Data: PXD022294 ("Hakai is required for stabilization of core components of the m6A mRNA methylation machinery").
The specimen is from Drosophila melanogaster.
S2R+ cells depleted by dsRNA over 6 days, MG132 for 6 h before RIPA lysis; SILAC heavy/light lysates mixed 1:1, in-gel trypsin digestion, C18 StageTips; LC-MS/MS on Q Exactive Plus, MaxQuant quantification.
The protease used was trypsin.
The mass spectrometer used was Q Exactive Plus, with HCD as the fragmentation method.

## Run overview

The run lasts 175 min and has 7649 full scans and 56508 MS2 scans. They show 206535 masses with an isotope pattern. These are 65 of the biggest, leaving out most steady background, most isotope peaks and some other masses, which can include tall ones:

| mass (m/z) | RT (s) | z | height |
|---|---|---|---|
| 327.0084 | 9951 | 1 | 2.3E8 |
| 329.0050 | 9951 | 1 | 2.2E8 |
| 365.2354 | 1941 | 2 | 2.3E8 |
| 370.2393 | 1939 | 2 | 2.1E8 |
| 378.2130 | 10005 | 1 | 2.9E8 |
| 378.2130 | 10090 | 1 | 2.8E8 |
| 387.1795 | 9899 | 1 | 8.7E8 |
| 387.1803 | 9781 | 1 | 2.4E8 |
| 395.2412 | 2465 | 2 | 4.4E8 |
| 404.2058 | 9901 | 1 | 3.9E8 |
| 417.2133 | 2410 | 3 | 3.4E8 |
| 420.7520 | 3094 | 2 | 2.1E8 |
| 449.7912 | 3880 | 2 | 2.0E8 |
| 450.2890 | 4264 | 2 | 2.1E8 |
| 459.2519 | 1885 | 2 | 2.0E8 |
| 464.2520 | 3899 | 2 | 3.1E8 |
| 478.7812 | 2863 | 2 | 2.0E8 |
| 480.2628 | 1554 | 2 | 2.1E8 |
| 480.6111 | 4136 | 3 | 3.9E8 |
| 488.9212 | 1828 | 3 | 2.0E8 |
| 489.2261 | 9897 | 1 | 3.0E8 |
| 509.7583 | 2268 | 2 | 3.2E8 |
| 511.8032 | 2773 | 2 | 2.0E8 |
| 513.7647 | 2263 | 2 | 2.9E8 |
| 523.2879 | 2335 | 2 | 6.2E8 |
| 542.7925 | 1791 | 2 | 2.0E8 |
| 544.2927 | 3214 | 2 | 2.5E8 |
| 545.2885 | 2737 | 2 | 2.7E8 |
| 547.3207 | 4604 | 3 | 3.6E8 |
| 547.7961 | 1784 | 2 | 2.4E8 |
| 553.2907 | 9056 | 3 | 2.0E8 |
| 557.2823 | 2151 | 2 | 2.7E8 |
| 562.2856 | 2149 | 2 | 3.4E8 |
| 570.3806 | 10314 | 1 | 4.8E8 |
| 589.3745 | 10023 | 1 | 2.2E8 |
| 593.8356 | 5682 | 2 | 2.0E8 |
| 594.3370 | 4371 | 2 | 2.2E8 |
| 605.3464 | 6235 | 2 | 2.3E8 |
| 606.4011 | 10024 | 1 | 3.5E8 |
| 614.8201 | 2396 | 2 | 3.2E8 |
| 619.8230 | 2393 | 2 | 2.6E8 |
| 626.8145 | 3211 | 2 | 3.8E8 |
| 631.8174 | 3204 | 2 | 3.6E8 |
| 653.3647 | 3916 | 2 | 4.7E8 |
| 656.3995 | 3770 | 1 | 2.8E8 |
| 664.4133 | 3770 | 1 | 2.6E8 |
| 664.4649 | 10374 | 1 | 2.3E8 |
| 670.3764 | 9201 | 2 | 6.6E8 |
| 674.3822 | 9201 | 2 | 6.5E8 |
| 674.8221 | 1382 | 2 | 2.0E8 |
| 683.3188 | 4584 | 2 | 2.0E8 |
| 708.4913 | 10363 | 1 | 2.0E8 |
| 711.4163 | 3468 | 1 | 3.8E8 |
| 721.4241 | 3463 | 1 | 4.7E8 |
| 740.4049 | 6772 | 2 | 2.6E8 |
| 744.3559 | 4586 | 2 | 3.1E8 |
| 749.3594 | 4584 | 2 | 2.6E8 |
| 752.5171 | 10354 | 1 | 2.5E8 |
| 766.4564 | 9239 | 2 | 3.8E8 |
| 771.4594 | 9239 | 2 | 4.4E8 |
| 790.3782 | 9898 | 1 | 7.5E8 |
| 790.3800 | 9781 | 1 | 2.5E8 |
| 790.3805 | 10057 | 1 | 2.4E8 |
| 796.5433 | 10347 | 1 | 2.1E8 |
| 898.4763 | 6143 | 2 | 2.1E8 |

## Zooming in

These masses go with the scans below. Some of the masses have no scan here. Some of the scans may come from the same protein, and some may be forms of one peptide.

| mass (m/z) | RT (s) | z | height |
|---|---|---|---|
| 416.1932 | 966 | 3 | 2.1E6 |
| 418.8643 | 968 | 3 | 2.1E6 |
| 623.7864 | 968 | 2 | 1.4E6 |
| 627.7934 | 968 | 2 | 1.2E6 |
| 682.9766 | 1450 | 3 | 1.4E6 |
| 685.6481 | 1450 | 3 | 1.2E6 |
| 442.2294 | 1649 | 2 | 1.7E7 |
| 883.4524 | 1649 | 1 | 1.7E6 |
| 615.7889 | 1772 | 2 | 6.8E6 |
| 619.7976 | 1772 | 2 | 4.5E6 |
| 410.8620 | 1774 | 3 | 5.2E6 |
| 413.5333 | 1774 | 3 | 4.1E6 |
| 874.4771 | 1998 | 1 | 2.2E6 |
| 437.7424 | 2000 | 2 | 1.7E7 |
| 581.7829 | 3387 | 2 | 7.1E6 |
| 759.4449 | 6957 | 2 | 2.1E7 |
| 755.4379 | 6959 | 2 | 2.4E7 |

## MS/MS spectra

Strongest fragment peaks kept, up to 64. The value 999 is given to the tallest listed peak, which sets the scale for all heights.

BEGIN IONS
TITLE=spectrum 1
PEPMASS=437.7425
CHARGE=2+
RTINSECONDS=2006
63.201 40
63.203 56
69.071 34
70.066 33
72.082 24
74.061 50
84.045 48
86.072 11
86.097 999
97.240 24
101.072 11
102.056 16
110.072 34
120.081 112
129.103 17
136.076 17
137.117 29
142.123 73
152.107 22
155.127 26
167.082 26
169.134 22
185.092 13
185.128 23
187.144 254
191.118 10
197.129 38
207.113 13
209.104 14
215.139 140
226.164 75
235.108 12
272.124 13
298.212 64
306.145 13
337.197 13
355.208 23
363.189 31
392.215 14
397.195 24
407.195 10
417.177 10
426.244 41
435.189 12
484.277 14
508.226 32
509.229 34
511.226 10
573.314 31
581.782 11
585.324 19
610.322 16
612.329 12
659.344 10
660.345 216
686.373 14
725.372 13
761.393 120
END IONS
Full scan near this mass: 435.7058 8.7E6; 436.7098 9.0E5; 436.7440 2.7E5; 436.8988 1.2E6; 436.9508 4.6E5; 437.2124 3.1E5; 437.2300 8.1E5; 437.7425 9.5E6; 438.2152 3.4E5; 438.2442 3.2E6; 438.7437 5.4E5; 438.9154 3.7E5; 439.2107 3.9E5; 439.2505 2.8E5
Annotated peaks:
mz,ion
155.127,y1 +K(+8.01)
226.164,y2 +A
355.208,y3 +E
426.244,y4 +A
573.314,y5 +F
660.345,y6 +S
761.393,y7 +T
215.139,b2 +IT
137.117,y1-H2O
337.197,y3-H2O
197.129,b2-H2O
187.144,a2
207.113,int SF-CO
235.108,int SF
272.124,int AEA
306.145,int SFA
407.195,int TSFA
435.189,int SFAE
74.061,immonium T
84.045,immonium E-H2O
86.097,immonium L/I
102.056,immonium E
120.081,immonium F
Interpretation: ITSFAEAK(+8.01)
Posterior probability: 99%
From: Serine/threonine-protein phosphatase 2B catalytic subunit 2 (Pp2B-14D, Q27889) (or a close relative)

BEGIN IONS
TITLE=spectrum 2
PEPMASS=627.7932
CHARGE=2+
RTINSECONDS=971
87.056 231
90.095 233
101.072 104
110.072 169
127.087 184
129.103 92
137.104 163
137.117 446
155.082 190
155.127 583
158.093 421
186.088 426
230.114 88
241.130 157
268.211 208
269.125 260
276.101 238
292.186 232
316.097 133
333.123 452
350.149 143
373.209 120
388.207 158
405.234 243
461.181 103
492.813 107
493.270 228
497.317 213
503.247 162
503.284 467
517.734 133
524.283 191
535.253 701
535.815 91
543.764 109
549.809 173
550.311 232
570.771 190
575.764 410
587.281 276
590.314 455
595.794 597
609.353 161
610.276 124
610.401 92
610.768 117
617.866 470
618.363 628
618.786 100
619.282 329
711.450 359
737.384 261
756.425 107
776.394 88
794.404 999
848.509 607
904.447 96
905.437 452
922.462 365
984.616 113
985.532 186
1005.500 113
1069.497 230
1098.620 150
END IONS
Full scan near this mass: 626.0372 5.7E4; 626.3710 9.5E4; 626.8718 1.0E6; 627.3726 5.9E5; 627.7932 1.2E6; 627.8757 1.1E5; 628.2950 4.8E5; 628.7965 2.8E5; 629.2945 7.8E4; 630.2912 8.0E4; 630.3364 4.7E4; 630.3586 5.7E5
Annotated peaks:
mz,ion
155.127,y1 +K(+8.01)
292.186,y2 +H
503.284,y4 +PN
590.314,y5 +S
737.384,y6 +F
794.404,y7 +G
922.462,y8 +Q
1069.497,y9 +M(+15.99)
535.253,y9(2+)
570.771,y10(2+) +A
186.088,b2 +NA
333.123,b3 +M(+15.99)
461.181,b4 +Q
137.117,y1-H2O
776.394,y7-H2O
904.447,y8-H2O
905.437,y8-NH3
1005.500,y9-CH4SO
269.125,b3-CH4SO
316.097,b3-NH3
87.056,a1
158.093,a2
595.794,parent-CH4SO(2+)
618.786,parent-H2O(2+)
619.282,parent-NH3(2+)
276.101,int M(+15.99)Q
101.072,immonium Q
110.072,immonium H
Interpretation: NAM(+15.99)QGFSPNHK(+8.01)
Posterior probability: 99%
From: Serine/threonine-protein phosphatase 2B catalytic subunit 2 (Pp2B-14D, Q27889) (or a close relative)

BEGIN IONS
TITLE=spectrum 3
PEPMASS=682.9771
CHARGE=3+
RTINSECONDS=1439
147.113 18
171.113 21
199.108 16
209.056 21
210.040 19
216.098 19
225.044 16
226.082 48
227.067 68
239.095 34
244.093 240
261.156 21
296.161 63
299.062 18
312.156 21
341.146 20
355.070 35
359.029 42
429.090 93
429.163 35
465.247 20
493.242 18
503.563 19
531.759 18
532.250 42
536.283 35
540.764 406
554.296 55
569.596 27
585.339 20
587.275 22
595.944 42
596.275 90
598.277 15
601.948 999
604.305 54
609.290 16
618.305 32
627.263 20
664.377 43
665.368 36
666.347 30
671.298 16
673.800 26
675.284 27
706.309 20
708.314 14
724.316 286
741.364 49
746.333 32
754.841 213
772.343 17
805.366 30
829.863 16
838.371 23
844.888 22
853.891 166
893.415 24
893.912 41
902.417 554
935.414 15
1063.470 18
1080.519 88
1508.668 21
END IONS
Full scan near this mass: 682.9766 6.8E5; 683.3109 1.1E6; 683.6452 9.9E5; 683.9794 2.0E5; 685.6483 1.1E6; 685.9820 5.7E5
Annotated peaks:
mz,ion
147.113,y1 +K
261.156,y3 +GG
604.305,y6 +SQQ
741.364,y7 +H
1080.519,y10 +PNQ
540.764,y10(2+)
598.277,y11(2+) +D
706.309,y13(2+) +SE
1508.668,y14 +P
754.841,y14(2+)
805.366,y15(2+) +T
853.891,y16(2+) +P
569.596,y16(3+)
902.417,y17(2+) +P
601.948,y17(3+)
244.093,b2 +DQ
341.146,b3 +P
829.863,b15(2+)
587.275,y6-NH3
531.759,y10-H2O(2+)
532.250,y10-NH3(2+)
746.333,y14-NH3(2+)
844.888,y16-H2O(2+)
893.415,y17-H2O(2+)
893.912,y17-NH3(2+)
226.082,b2-H2O
227.067,b2-NH3
216.098,a2
171.113,int PT-CO
199.108,int PT
296.161,int PPT
429.163,int PSED
609.290,int PPTPSE
627.263,int PTPSED
Interpretation: DQPPTPSEDPNQHSQQGGK
Posterior probability: 99%
From: Serine/threonine-protein phosphatase 2B catalytic subunit 2 (Pp2B-14D, Q27889)

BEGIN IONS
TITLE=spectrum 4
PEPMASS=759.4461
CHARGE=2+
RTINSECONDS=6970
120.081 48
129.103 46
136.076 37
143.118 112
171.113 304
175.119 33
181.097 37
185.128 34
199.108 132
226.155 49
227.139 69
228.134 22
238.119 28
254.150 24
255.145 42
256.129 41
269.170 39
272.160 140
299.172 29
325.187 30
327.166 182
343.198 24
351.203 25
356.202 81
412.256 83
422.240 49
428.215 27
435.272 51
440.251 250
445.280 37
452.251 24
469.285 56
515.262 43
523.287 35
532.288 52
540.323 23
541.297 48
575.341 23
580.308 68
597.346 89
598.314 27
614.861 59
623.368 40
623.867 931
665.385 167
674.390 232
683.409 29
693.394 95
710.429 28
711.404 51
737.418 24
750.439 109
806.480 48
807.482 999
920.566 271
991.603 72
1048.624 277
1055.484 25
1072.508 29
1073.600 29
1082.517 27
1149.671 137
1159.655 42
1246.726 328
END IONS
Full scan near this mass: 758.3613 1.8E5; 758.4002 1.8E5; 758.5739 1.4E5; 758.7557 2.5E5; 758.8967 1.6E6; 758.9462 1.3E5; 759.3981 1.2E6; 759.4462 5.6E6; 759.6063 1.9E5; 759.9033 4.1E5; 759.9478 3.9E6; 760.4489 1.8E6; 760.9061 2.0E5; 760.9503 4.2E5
Annotated peaks:
mz,ion
269.170,y3 +GGK(+8.01)
356.202,y4 +S
469.285,y5 +L
540.323,y6 +A
597.346,y7 +G
710.429,y8 +L
807.482,y9 +P
920.566,y10 +L
991.603,y11 +A
1048.624,y12 +G
1149.671,y13 +T
575.341,y13(2+)
1246.726,y14 +P
623.867,y14(2+)
674.390,y15(2+) +T
171.113,b2 +GL
272.160,b3 +T
598.314,b7
711.404,b8 +L
614.861,y14-H2O(2+)
665.385,y15-H2O(2+)
254.150,b3-H2O
351.203,b4-H2O
452.251,b5-H2O
580.308,b7-H2O
693.394,b8-H2O
143.118,a2
683.409,a8
750.439,parent-H2O(2+)
181.097,int TP-H2O
185.128,int AL
199.108,int TP
238.119,int PTG-H2O
256.129,int PTG
327.166,int PTGA
343.198,int TGAL
440.251,int PTGAL
Interpretation: GLTPTGALPLGALSGGK(+8.01)
Posterior probability: 99%
From: Serine/threonine-protein phosphatase 2B catalytic subunit 2 (Pp2B-14D, Q27889) (or a close relative)

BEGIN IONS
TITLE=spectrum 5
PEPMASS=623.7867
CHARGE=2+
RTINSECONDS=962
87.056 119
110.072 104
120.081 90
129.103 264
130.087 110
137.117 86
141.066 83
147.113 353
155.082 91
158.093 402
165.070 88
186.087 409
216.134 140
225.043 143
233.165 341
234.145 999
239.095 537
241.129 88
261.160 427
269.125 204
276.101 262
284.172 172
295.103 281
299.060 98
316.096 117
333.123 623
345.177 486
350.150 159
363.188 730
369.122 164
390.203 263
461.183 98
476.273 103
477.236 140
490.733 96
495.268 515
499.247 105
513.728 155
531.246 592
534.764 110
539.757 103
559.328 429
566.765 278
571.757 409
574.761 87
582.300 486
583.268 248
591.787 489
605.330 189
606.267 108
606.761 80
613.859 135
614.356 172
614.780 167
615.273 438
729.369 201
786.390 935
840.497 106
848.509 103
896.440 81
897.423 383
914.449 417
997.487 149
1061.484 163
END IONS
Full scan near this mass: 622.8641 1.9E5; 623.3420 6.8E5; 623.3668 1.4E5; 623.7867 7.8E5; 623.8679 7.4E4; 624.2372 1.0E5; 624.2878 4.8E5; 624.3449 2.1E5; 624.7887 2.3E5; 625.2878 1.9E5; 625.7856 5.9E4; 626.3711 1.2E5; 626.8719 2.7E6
Compared with scan 2, this peptide measures about 8.01 Da lighter. Recurring here: scan 2's b2, b3 and b4. Shifted by that mass: scan 2's y1 to 147.113, y2 to 284.172, y4 to 495.268, y5 to 582.300, y6 to 729.369.
Annotated peaks:
mz,ion
147.113,y1 +K
284.172,y2 +H
495.268,y4 +PN
582.300,y5 +S
729.369,y6 +F
786.390,y7 +G
914.449,y8 +Q
1061.484,y9 +M(+15.99)
531.246,y9(2+)
566.765,y10(2+) +A
186.087,b2 +NA
333.123,b3 +M(+15.99)
461.183,b4 +Q
129.103,y1-H2O
130.087,y1-NH3
896.440,y8-H2O
897.423,y8-NH3
997.487,y9-CH4SO
499.247,y9-CH4SO(2+)
534.764,y10-CH4SO(2+)
269.125,b3-CH4SO
316.096,b3-NH3
87.056,a1
158.093,a2
591.787,parent-CH4SO(2+)
614.780,parent-H2O(2+)
615.273,parent-NH3(2+)
276.101,int M(+15.99)Q
110.072,immonium H
120.081,immonium F
Interpretation: NAM(+15.99)QGFSPNHK
Posterior probability: 99%
From: Serine/threonine-protein phosphatase 2B catalytic subunit 2 (Pp2B-14D, Q27889) (or a close relative)

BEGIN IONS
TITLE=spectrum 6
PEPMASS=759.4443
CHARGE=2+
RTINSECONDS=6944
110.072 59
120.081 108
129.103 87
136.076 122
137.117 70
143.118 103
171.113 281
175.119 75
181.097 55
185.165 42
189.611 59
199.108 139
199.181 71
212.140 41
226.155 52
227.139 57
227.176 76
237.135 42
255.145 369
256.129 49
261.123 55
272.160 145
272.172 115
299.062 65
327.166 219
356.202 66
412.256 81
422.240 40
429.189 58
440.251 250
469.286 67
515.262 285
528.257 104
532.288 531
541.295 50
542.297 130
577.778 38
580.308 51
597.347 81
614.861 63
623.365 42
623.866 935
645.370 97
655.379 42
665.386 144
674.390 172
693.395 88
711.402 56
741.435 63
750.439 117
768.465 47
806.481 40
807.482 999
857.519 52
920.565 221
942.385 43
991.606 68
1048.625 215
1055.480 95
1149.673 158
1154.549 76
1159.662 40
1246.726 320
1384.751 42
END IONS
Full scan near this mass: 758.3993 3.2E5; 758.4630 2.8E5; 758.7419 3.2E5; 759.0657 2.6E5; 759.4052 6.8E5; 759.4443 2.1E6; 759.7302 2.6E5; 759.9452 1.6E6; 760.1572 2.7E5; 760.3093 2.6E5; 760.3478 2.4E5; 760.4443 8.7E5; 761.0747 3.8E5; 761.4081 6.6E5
The same precursor as scan 4 and at about the same time. The peaks in common include scan 4's y9, y10, y11, y12, y13, y14, y14(2+) and y15(2+).
Annotated peaks:
mz,ion
356.202,y4
469.286,y5 +L
597.347,y7 +GA
807.482,y9 +PL
920.565,y10 +L
991.606,y11 +A
1048.625,y12 +G
1149.673,y13 +T
1246.726,y14 +P
623.866,y14(2+)
674.390,y15(2+) +T
171.113,b2 +GL
272.160,b3 +T
711.402,b8
137.117,y1-H2O
614.861,y14-H2O(2+)
665.386,y15-H2O(2+)
580.308,b7-H2O
693.395,b8-H2O
143.118,a2
750.439,parent-H2O(2+)
181.097,int TP-H2O
199.108,int TP
256.129,int PTG
327.166,int PTGA
440.251,int PTGAL
Interpretation: GLTPTGALPLGALSGGK(+8.01)
Posterior probability: 99%
From: Serine/threonine-protein phosphatase 2B catalytic subunit 2 (Pp2B-14D, Q27889) (or a close relative)

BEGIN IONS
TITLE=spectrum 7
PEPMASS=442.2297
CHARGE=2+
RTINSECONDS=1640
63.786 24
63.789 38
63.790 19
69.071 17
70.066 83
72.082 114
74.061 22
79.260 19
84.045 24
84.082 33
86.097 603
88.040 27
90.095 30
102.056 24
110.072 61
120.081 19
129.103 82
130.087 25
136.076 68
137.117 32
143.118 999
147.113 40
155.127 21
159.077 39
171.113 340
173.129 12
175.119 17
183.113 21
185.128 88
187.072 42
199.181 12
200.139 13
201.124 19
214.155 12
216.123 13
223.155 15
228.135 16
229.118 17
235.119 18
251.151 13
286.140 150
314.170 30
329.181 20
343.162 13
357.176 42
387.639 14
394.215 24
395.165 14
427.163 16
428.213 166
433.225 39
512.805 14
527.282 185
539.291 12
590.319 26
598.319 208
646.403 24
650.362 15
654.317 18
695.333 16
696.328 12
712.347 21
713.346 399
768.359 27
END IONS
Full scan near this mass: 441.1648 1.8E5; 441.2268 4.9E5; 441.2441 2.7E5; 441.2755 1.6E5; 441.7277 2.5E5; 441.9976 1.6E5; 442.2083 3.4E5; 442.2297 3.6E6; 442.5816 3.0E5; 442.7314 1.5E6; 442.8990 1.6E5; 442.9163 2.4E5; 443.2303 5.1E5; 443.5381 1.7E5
Annotated peaks:
mz,ion
185.128,y1 +R(+10.01)
314.170,y2 +E
428.213,y3 +N
527.282,y4 +V
598.319,y5 +A
713.346,y6 +D
171.113,b2 +GL
286.140,b3 +D
357.176,b4 +A
695.333,y6-H2O
143.118,a2
329.181,a4
433.225,parent-H2O(2+)
159.077,int DA-CO
187.072,int DA
201.124,int LD-CO
229.118,int LD
343.162,int VNE
72.082,immonium V
84.045,immonium E-H2O
86.097,immonium L/I
88.040,immonium D
102.056,immonium E
Interpretation: GLDAVNER(+10.01)
Posterior probability: 99%
From: Serine/threonine-protein phosphatase 2B catalytic subunit 2 (Pp2B-14D, Q27889) (or a close relative)

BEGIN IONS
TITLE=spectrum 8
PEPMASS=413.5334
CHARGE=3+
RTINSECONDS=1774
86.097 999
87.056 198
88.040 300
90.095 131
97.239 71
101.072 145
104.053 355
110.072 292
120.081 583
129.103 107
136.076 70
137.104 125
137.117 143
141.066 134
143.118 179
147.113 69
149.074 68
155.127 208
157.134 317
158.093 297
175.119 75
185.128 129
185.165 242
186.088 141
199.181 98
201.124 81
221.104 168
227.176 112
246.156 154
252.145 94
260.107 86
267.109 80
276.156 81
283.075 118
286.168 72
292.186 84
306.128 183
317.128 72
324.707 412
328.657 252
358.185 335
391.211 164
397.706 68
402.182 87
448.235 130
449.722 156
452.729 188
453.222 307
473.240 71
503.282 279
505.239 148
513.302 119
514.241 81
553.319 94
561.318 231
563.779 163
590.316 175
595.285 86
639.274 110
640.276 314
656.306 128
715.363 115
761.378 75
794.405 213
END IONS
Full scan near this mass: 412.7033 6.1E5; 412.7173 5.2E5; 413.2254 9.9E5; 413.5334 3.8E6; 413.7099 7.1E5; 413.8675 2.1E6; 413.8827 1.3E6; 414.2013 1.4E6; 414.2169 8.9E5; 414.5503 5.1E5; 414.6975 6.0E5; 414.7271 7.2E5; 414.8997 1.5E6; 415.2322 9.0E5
Relative to scan 2, the neutral mass is about 15.99 Da lighter. The peaks in common include that scan's b2, y1, y2, y4, y5 and y7. Moved by the same mass: that scan's b3 to 317.128.
Annotated peaks:
mz,ion
155.127,y1 +K(+8.01)
292.186,y2 +H
503.282,y4 +PN
252.145,y4(2+)
590.316,y5 +S
794.405,y7 +GF
397.706,y7(2+)
186.088,b2 +NA
317.128,b3 +M
137.117,y1-H2O
452.729,y8-H2O(2+)
453.222,y8-NH3(2+)
87.056,a1
158.093,a2
101.072,immonium Q
104.053,immonium M
110.072,immonium H
120.081,immonium F
Interpretation: NAMQGFSPNHK(+8.01)
Posterior probability: 99%
From: Serine/threonine-protein phosphatase 2B catalytic subunit 2 (Pp2B-14D, Q27889) (or a close relative)

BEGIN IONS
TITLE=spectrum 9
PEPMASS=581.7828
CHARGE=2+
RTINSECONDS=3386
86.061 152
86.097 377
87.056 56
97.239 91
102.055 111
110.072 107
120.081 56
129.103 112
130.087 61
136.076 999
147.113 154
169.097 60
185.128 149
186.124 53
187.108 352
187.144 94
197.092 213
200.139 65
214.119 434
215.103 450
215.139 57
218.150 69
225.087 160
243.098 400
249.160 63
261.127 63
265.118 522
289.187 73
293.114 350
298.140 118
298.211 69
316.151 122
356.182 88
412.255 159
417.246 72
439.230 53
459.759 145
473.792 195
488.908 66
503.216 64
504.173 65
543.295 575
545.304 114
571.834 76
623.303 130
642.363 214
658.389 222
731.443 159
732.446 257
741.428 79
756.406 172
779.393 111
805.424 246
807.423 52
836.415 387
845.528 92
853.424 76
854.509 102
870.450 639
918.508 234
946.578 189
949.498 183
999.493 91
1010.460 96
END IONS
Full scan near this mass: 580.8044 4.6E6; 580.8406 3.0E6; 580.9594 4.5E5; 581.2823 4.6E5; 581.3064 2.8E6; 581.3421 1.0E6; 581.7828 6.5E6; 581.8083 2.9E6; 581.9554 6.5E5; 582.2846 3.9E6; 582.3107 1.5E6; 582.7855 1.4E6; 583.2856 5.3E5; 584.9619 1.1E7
Annotated peaks:
mz,ion
185.128,y1 +R(+10.01)
298.211,y2 +I
412.255,y3 +N
543.295,y4 +M
642.363,y5 +V
756.406,y6 +N
870.450,y7 +N
999.493,y8 +E
293.114,b2 +YE
853.424,y7-NH3
504.173,b4-NH3
265.118,a2
86.097,immonium L/I
87.056,immonium N
102.055,immonium E
136.076,immonium Y
Interpretation: YENNVMNIR(+10.01)
Posterior probability: 99%
From: Serine/threonine-protein phosphatase 2B catalytic subunit 2 (Pp2B-14D, Q27889) (or a close relative)

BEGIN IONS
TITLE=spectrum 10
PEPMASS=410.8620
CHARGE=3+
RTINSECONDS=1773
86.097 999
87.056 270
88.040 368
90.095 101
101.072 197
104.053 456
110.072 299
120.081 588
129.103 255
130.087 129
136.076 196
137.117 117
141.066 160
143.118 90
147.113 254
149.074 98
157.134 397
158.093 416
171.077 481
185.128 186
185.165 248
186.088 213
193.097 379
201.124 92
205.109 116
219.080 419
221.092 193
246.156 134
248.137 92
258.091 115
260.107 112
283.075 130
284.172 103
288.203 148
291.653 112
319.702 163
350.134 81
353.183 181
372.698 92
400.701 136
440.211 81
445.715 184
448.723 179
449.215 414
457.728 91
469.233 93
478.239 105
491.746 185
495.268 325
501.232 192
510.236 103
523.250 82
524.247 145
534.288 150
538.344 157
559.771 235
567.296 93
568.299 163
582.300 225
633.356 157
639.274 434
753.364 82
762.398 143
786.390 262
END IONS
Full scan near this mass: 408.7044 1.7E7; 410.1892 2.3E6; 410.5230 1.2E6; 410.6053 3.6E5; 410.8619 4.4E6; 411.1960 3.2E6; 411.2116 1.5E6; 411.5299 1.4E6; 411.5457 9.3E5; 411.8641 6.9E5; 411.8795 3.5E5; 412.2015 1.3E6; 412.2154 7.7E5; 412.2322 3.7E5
Compared with scan 8, this peptide measures about 8.01 Da lighter. Shared peaks include that scan's b2. Shifted by that mass, divided by the ion's charge: that scan's y1 to 147.113, y2 to 284.172, y4 to 495.268, y4(2+) to 248.137, y5 to 582.300.
Annotated peaks:
mz,ion
147.113,y1 +K
284.172,y2 +H
495.268,y4 +PN
248.137,y4(2+)
582.300,y5 +S
291.653,y5(2+)
786.390,y7 +GF
457.728,y8(2+) +Q
523.250,y9(2+) +M
186.088,b2 +NA
129.103,y1-H2O
130.087,y1-NH3
478.239,y4-NH3
448.723,y8-H2O(2+)
449.215,y8-NH3(2+)
87.056,a1
158.093,a2
101.072,immonium Q
104.053,immonium M
110.072,immonium H
120.081,immonium F
Interpretation: NAMQGFSPNHK
Posterior probability: 99%
From: Serine/threonine-protein phosphatase 2B catalytic subunit 2 (Pp2B-14D, Q27889) (or a close relative)

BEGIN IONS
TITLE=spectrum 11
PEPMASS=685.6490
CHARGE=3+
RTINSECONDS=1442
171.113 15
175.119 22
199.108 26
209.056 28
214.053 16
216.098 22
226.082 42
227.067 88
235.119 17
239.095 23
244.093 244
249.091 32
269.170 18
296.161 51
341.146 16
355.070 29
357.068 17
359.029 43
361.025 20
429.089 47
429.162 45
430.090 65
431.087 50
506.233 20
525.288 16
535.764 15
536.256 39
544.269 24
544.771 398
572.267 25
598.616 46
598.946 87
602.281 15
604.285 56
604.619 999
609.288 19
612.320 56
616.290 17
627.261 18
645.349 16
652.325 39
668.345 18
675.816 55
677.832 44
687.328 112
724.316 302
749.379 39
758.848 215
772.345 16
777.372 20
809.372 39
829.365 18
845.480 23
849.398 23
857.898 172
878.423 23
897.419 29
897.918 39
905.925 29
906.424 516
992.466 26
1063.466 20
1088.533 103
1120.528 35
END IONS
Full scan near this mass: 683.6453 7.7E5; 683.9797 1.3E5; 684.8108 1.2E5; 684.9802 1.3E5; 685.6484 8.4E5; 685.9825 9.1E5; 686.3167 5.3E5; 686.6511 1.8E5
Compared with scan 3, this peptide measures about 8.02 Da heavier. Shared peaks include that scan's b2 and b3. Moved by the same mass, divided by the ion's charge: that scan's y3 to 269.170, y6 to 612.320, y7 to 749.379, y10 to 1088.533, y10(2+) to 544.771.
Annotated peaks:
mz,ion
269.170,y3 +GGK(+8.01)
525.288,y5 +QQ
612.320,y6 +S
749.379,y7 +H
1088.533,y10 +PNQ
544.771,y10(2+)
602.281,y11(2+) +D
758.848,y14(2+) +PSE
809.372,y15(2+) +T
857.898,y16(2+) +P
572.267,y16(3+)
906.424,y17(2+) +P
604.619,y17(3+)
244.093,b2 +DQ
341.146,b3 +P
535.764,y10-H2O(2+)
536.256,y10-NH3(2+)
897.419,y17-H2O(2+)
897.918,y17-NH3(2+)
226.082,b2-H2O
227.067,b2-NH3
216.098,a2
171.113,int PT-CO
199.108,int PT
296.161,int PPT
429.162,int PSED
609.288,int PPTPSE
627.261,int PTPSED
Interpretation: DQPPTPSEDPNQHSQQGGK(+8.01)
Posterior probability: 99%
From: Serine/threonine-protein phosphatase 2B catalytic subunit 2 (Pp2B-14D, Q27889)

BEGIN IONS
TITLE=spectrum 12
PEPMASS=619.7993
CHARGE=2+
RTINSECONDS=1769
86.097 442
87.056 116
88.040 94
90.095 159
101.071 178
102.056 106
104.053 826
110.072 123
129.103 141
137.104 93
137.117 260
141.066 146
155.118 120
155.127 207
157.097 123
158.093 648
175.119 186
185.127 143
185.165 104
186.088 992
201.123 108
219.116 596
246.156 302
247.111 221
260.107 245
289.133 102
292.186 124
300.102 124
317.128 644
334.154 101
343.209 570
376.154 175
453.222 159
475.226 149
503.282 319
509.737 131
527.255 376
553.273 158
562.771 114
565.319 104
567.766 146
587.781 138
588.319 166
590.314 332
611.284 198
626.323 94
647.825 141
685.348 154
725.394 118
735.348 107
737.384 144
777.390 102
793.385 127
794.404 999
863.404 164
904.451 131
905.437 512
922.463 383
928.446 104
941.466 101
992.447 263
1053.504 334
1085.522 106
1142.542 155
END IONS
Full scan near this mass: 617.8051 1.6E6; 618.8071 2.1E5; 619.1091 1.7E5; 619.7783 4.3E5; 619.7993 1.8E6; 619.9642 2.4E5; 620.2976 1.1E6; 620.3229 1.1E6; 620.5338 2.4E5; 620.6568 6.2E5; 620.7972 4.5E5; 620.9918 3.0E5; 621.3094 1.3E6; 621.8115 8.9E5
The same neutral mass as scan 8, at another charge and at about the same time. Shared peaks include scan 8's b2, b3, y1, y2, y4, y5 and y7.
Annotated peaks:
mz,ion
155.127,y1 +K(+8.01)
292.186,y2 +H
503.282,y4 +PN
590.314,y5 +S
737.384,y6 +F
794.404,y7 +G
922.463,y8 +Q
1053.504,y9 +M
527.255,y9(2+)
562.771,y10(2+) +A
186.088,b2 +NA
317.128,b3 +M
137.117,y1-H2O
904.451,y8-H2O
905.437,y8-NH3
453.222,y8-NH3(2+)
300.102,b3-NH3
87.056,a1
158.093,a2
289.133,a3
611.284,parent-NH3(2+)
260.107,int MQ
101.071,immonium Q
104.053,immonium M
110.072,immonium H
Interpretation: NAMQGFSPNHK(+8.01)
Posterior probability: 99%
From: Serine/threonine-protein phosphatase 2B catalytic subunit 2 (Pp2B-14D, Q27889) (or a close relative)

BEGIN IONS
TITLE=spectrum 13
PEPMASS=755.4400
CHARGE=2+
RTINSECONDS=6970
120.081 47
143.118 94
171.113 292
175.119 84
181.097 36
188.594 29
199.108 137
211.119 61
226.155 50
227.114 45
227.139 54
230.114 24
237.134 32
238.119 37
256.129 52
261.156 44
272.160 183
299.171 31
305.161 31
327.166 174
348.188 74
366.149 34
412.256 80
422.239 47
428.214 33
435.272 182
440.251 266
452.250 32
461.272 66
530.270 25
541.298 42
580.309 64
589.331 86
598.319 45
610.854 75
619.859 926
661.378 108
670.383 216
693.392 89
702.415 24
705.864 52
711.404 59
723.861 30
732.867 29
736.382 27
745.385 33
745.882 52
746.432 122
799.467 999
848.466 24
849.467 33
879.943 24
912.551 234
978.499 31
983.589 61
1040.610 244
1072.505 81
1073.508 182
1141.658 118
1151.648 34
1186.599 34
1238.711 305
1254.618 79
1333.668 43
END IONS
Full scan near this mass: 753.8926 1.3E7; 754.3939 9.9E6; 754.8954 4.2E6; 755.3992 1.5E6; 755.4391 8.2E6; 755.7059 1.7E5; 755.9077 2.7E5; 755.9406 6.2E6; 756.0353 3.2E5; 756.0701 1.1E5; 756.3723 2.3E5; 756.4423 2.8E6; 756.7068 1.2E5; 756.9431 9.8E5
Compared with scan 6, the neutral mass is about 8.01 Da lighter. The peaks in common include scan 6's b2, b3 and b8. Moved by the same mass: that scan's y4 to 348.188, y5 to 461.272, y7 to 589.331, y9 to 799.467, y10 to 912.551.
Annotated peaks:
mz,ion
261.156,y3 +GGK
348.188,y4 +S
461.272,y5 +L
589.331,y7 +GA
702.415,y8 +L
799.467,y9 +P
912.551,y10 +L
983.589,y11 +A
1040.610,y12 +G
1141.658,y13 +T
1238.711,y14 +P
619.859,y14(2+)
670.383,y15(2+) +T
171.113,b2 +GL
272.160,b3 +T
598.319,b7
711.404,b8 +L
610.854,y14-H2O(2+)
661.378,y15-H2O(2+)
452.250,b5-H2O
580.309,b7-H2O
693.392,b8-H2O
143.118,a2
746.432,parent-H2O(2+)
181.097,int TP-H2O
199.108,int TP
230.114,int TGA
238.119,int PTG-H2O
256.129,int PTG
327.166,int PTGA
440.251,int PTGAL
Interpretation: GLTPTGALPLGALSGGK
Posterior probability: 99%
From: Serine/threonine-protein phosphatase 2B catalytic subunit 2 (Pp2B-14D, Q27889) (or a close relative)

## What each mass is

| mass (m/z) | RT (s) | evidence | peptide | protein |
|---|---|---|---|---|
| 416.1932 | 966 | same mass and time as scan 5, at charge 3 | NAM(+15.99)QGFSPNHK | Pp2B-14D (or a close relative) |
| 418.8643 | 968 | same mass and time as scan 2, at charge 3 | NAM(+15.99)QGFSPNHK(+8.01) | Pp2B-14D (or a close relative) |
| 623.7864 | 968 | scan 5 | NAM(+15.99)QGFSPNHK | Pp2B-14D (or a close relative) |
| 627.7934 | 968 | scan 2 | NAM(+15.99)QGFSPNHK(+8.01) | Pp2B-14D (or a close relative) |
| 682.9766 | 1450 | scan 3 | DQPPTPSEDPNQHSQQGGK | Pp2B-14D |
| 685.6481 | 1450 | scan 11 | DQPPTPSEDPNQHSQQGGK(+8.01) | Pp2B-14D |
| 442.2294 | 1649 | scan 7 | GLDAVNER(+10.01) | Pp2B-14D (or a close relative) |
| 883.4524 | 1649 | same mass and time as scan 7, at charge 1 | GLDAVNER(+10.01) | Pp2B-14D (or a close relative) |
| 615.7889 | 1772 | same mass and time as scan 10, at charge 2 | NAMQGFSPNHK | Pp2B-14D (or a close relative) |
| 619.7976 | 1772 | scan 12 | NAMQGFSPNHK(+8.01) | Pp2B-14D (or a close relative) |
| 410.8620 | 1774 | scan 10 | NAMQGFSPNHK | Pp2B-14D (or a close relative) |
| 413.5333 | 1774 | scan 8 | NAMQGFSPNHK(+8.01) | Pp2B-14D (or a close relative) |
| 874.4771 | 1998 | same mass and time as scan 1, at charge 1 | ITSFAEAK(+8.01) | Pp2B-14D (or a close relative) |
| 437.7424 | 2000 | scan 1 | ITSFAEAK(+8.01) | Pp2B-14D (or a close relative) |
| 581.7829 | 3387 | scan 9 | YENNVMNIR(+10.01) | Pp2B-14D (or a close relative) |
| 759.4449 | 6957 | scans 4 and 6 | GLTPTGALPLGALSGGK(+8.01) | Pp2B-14D (or a close relative) |
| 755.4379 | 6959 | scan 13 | GLTPTGALPLGALSGGK | Pp2B-14D (or a close relative) |

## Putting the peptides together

- Scans 1, 2, 3, 4, 5, 6, 7, 8, 9, 10, 11, 12 and 13: 6 peptides of Serine/threonine-protein phosphatase 2B catalytic subunit 2 (Pp2B-14D, Q27889). These scans cover residues 390-398, 493-509, 514-540 and 546-564 of its 570 residues. 5 of the peptides could also come from a close relative.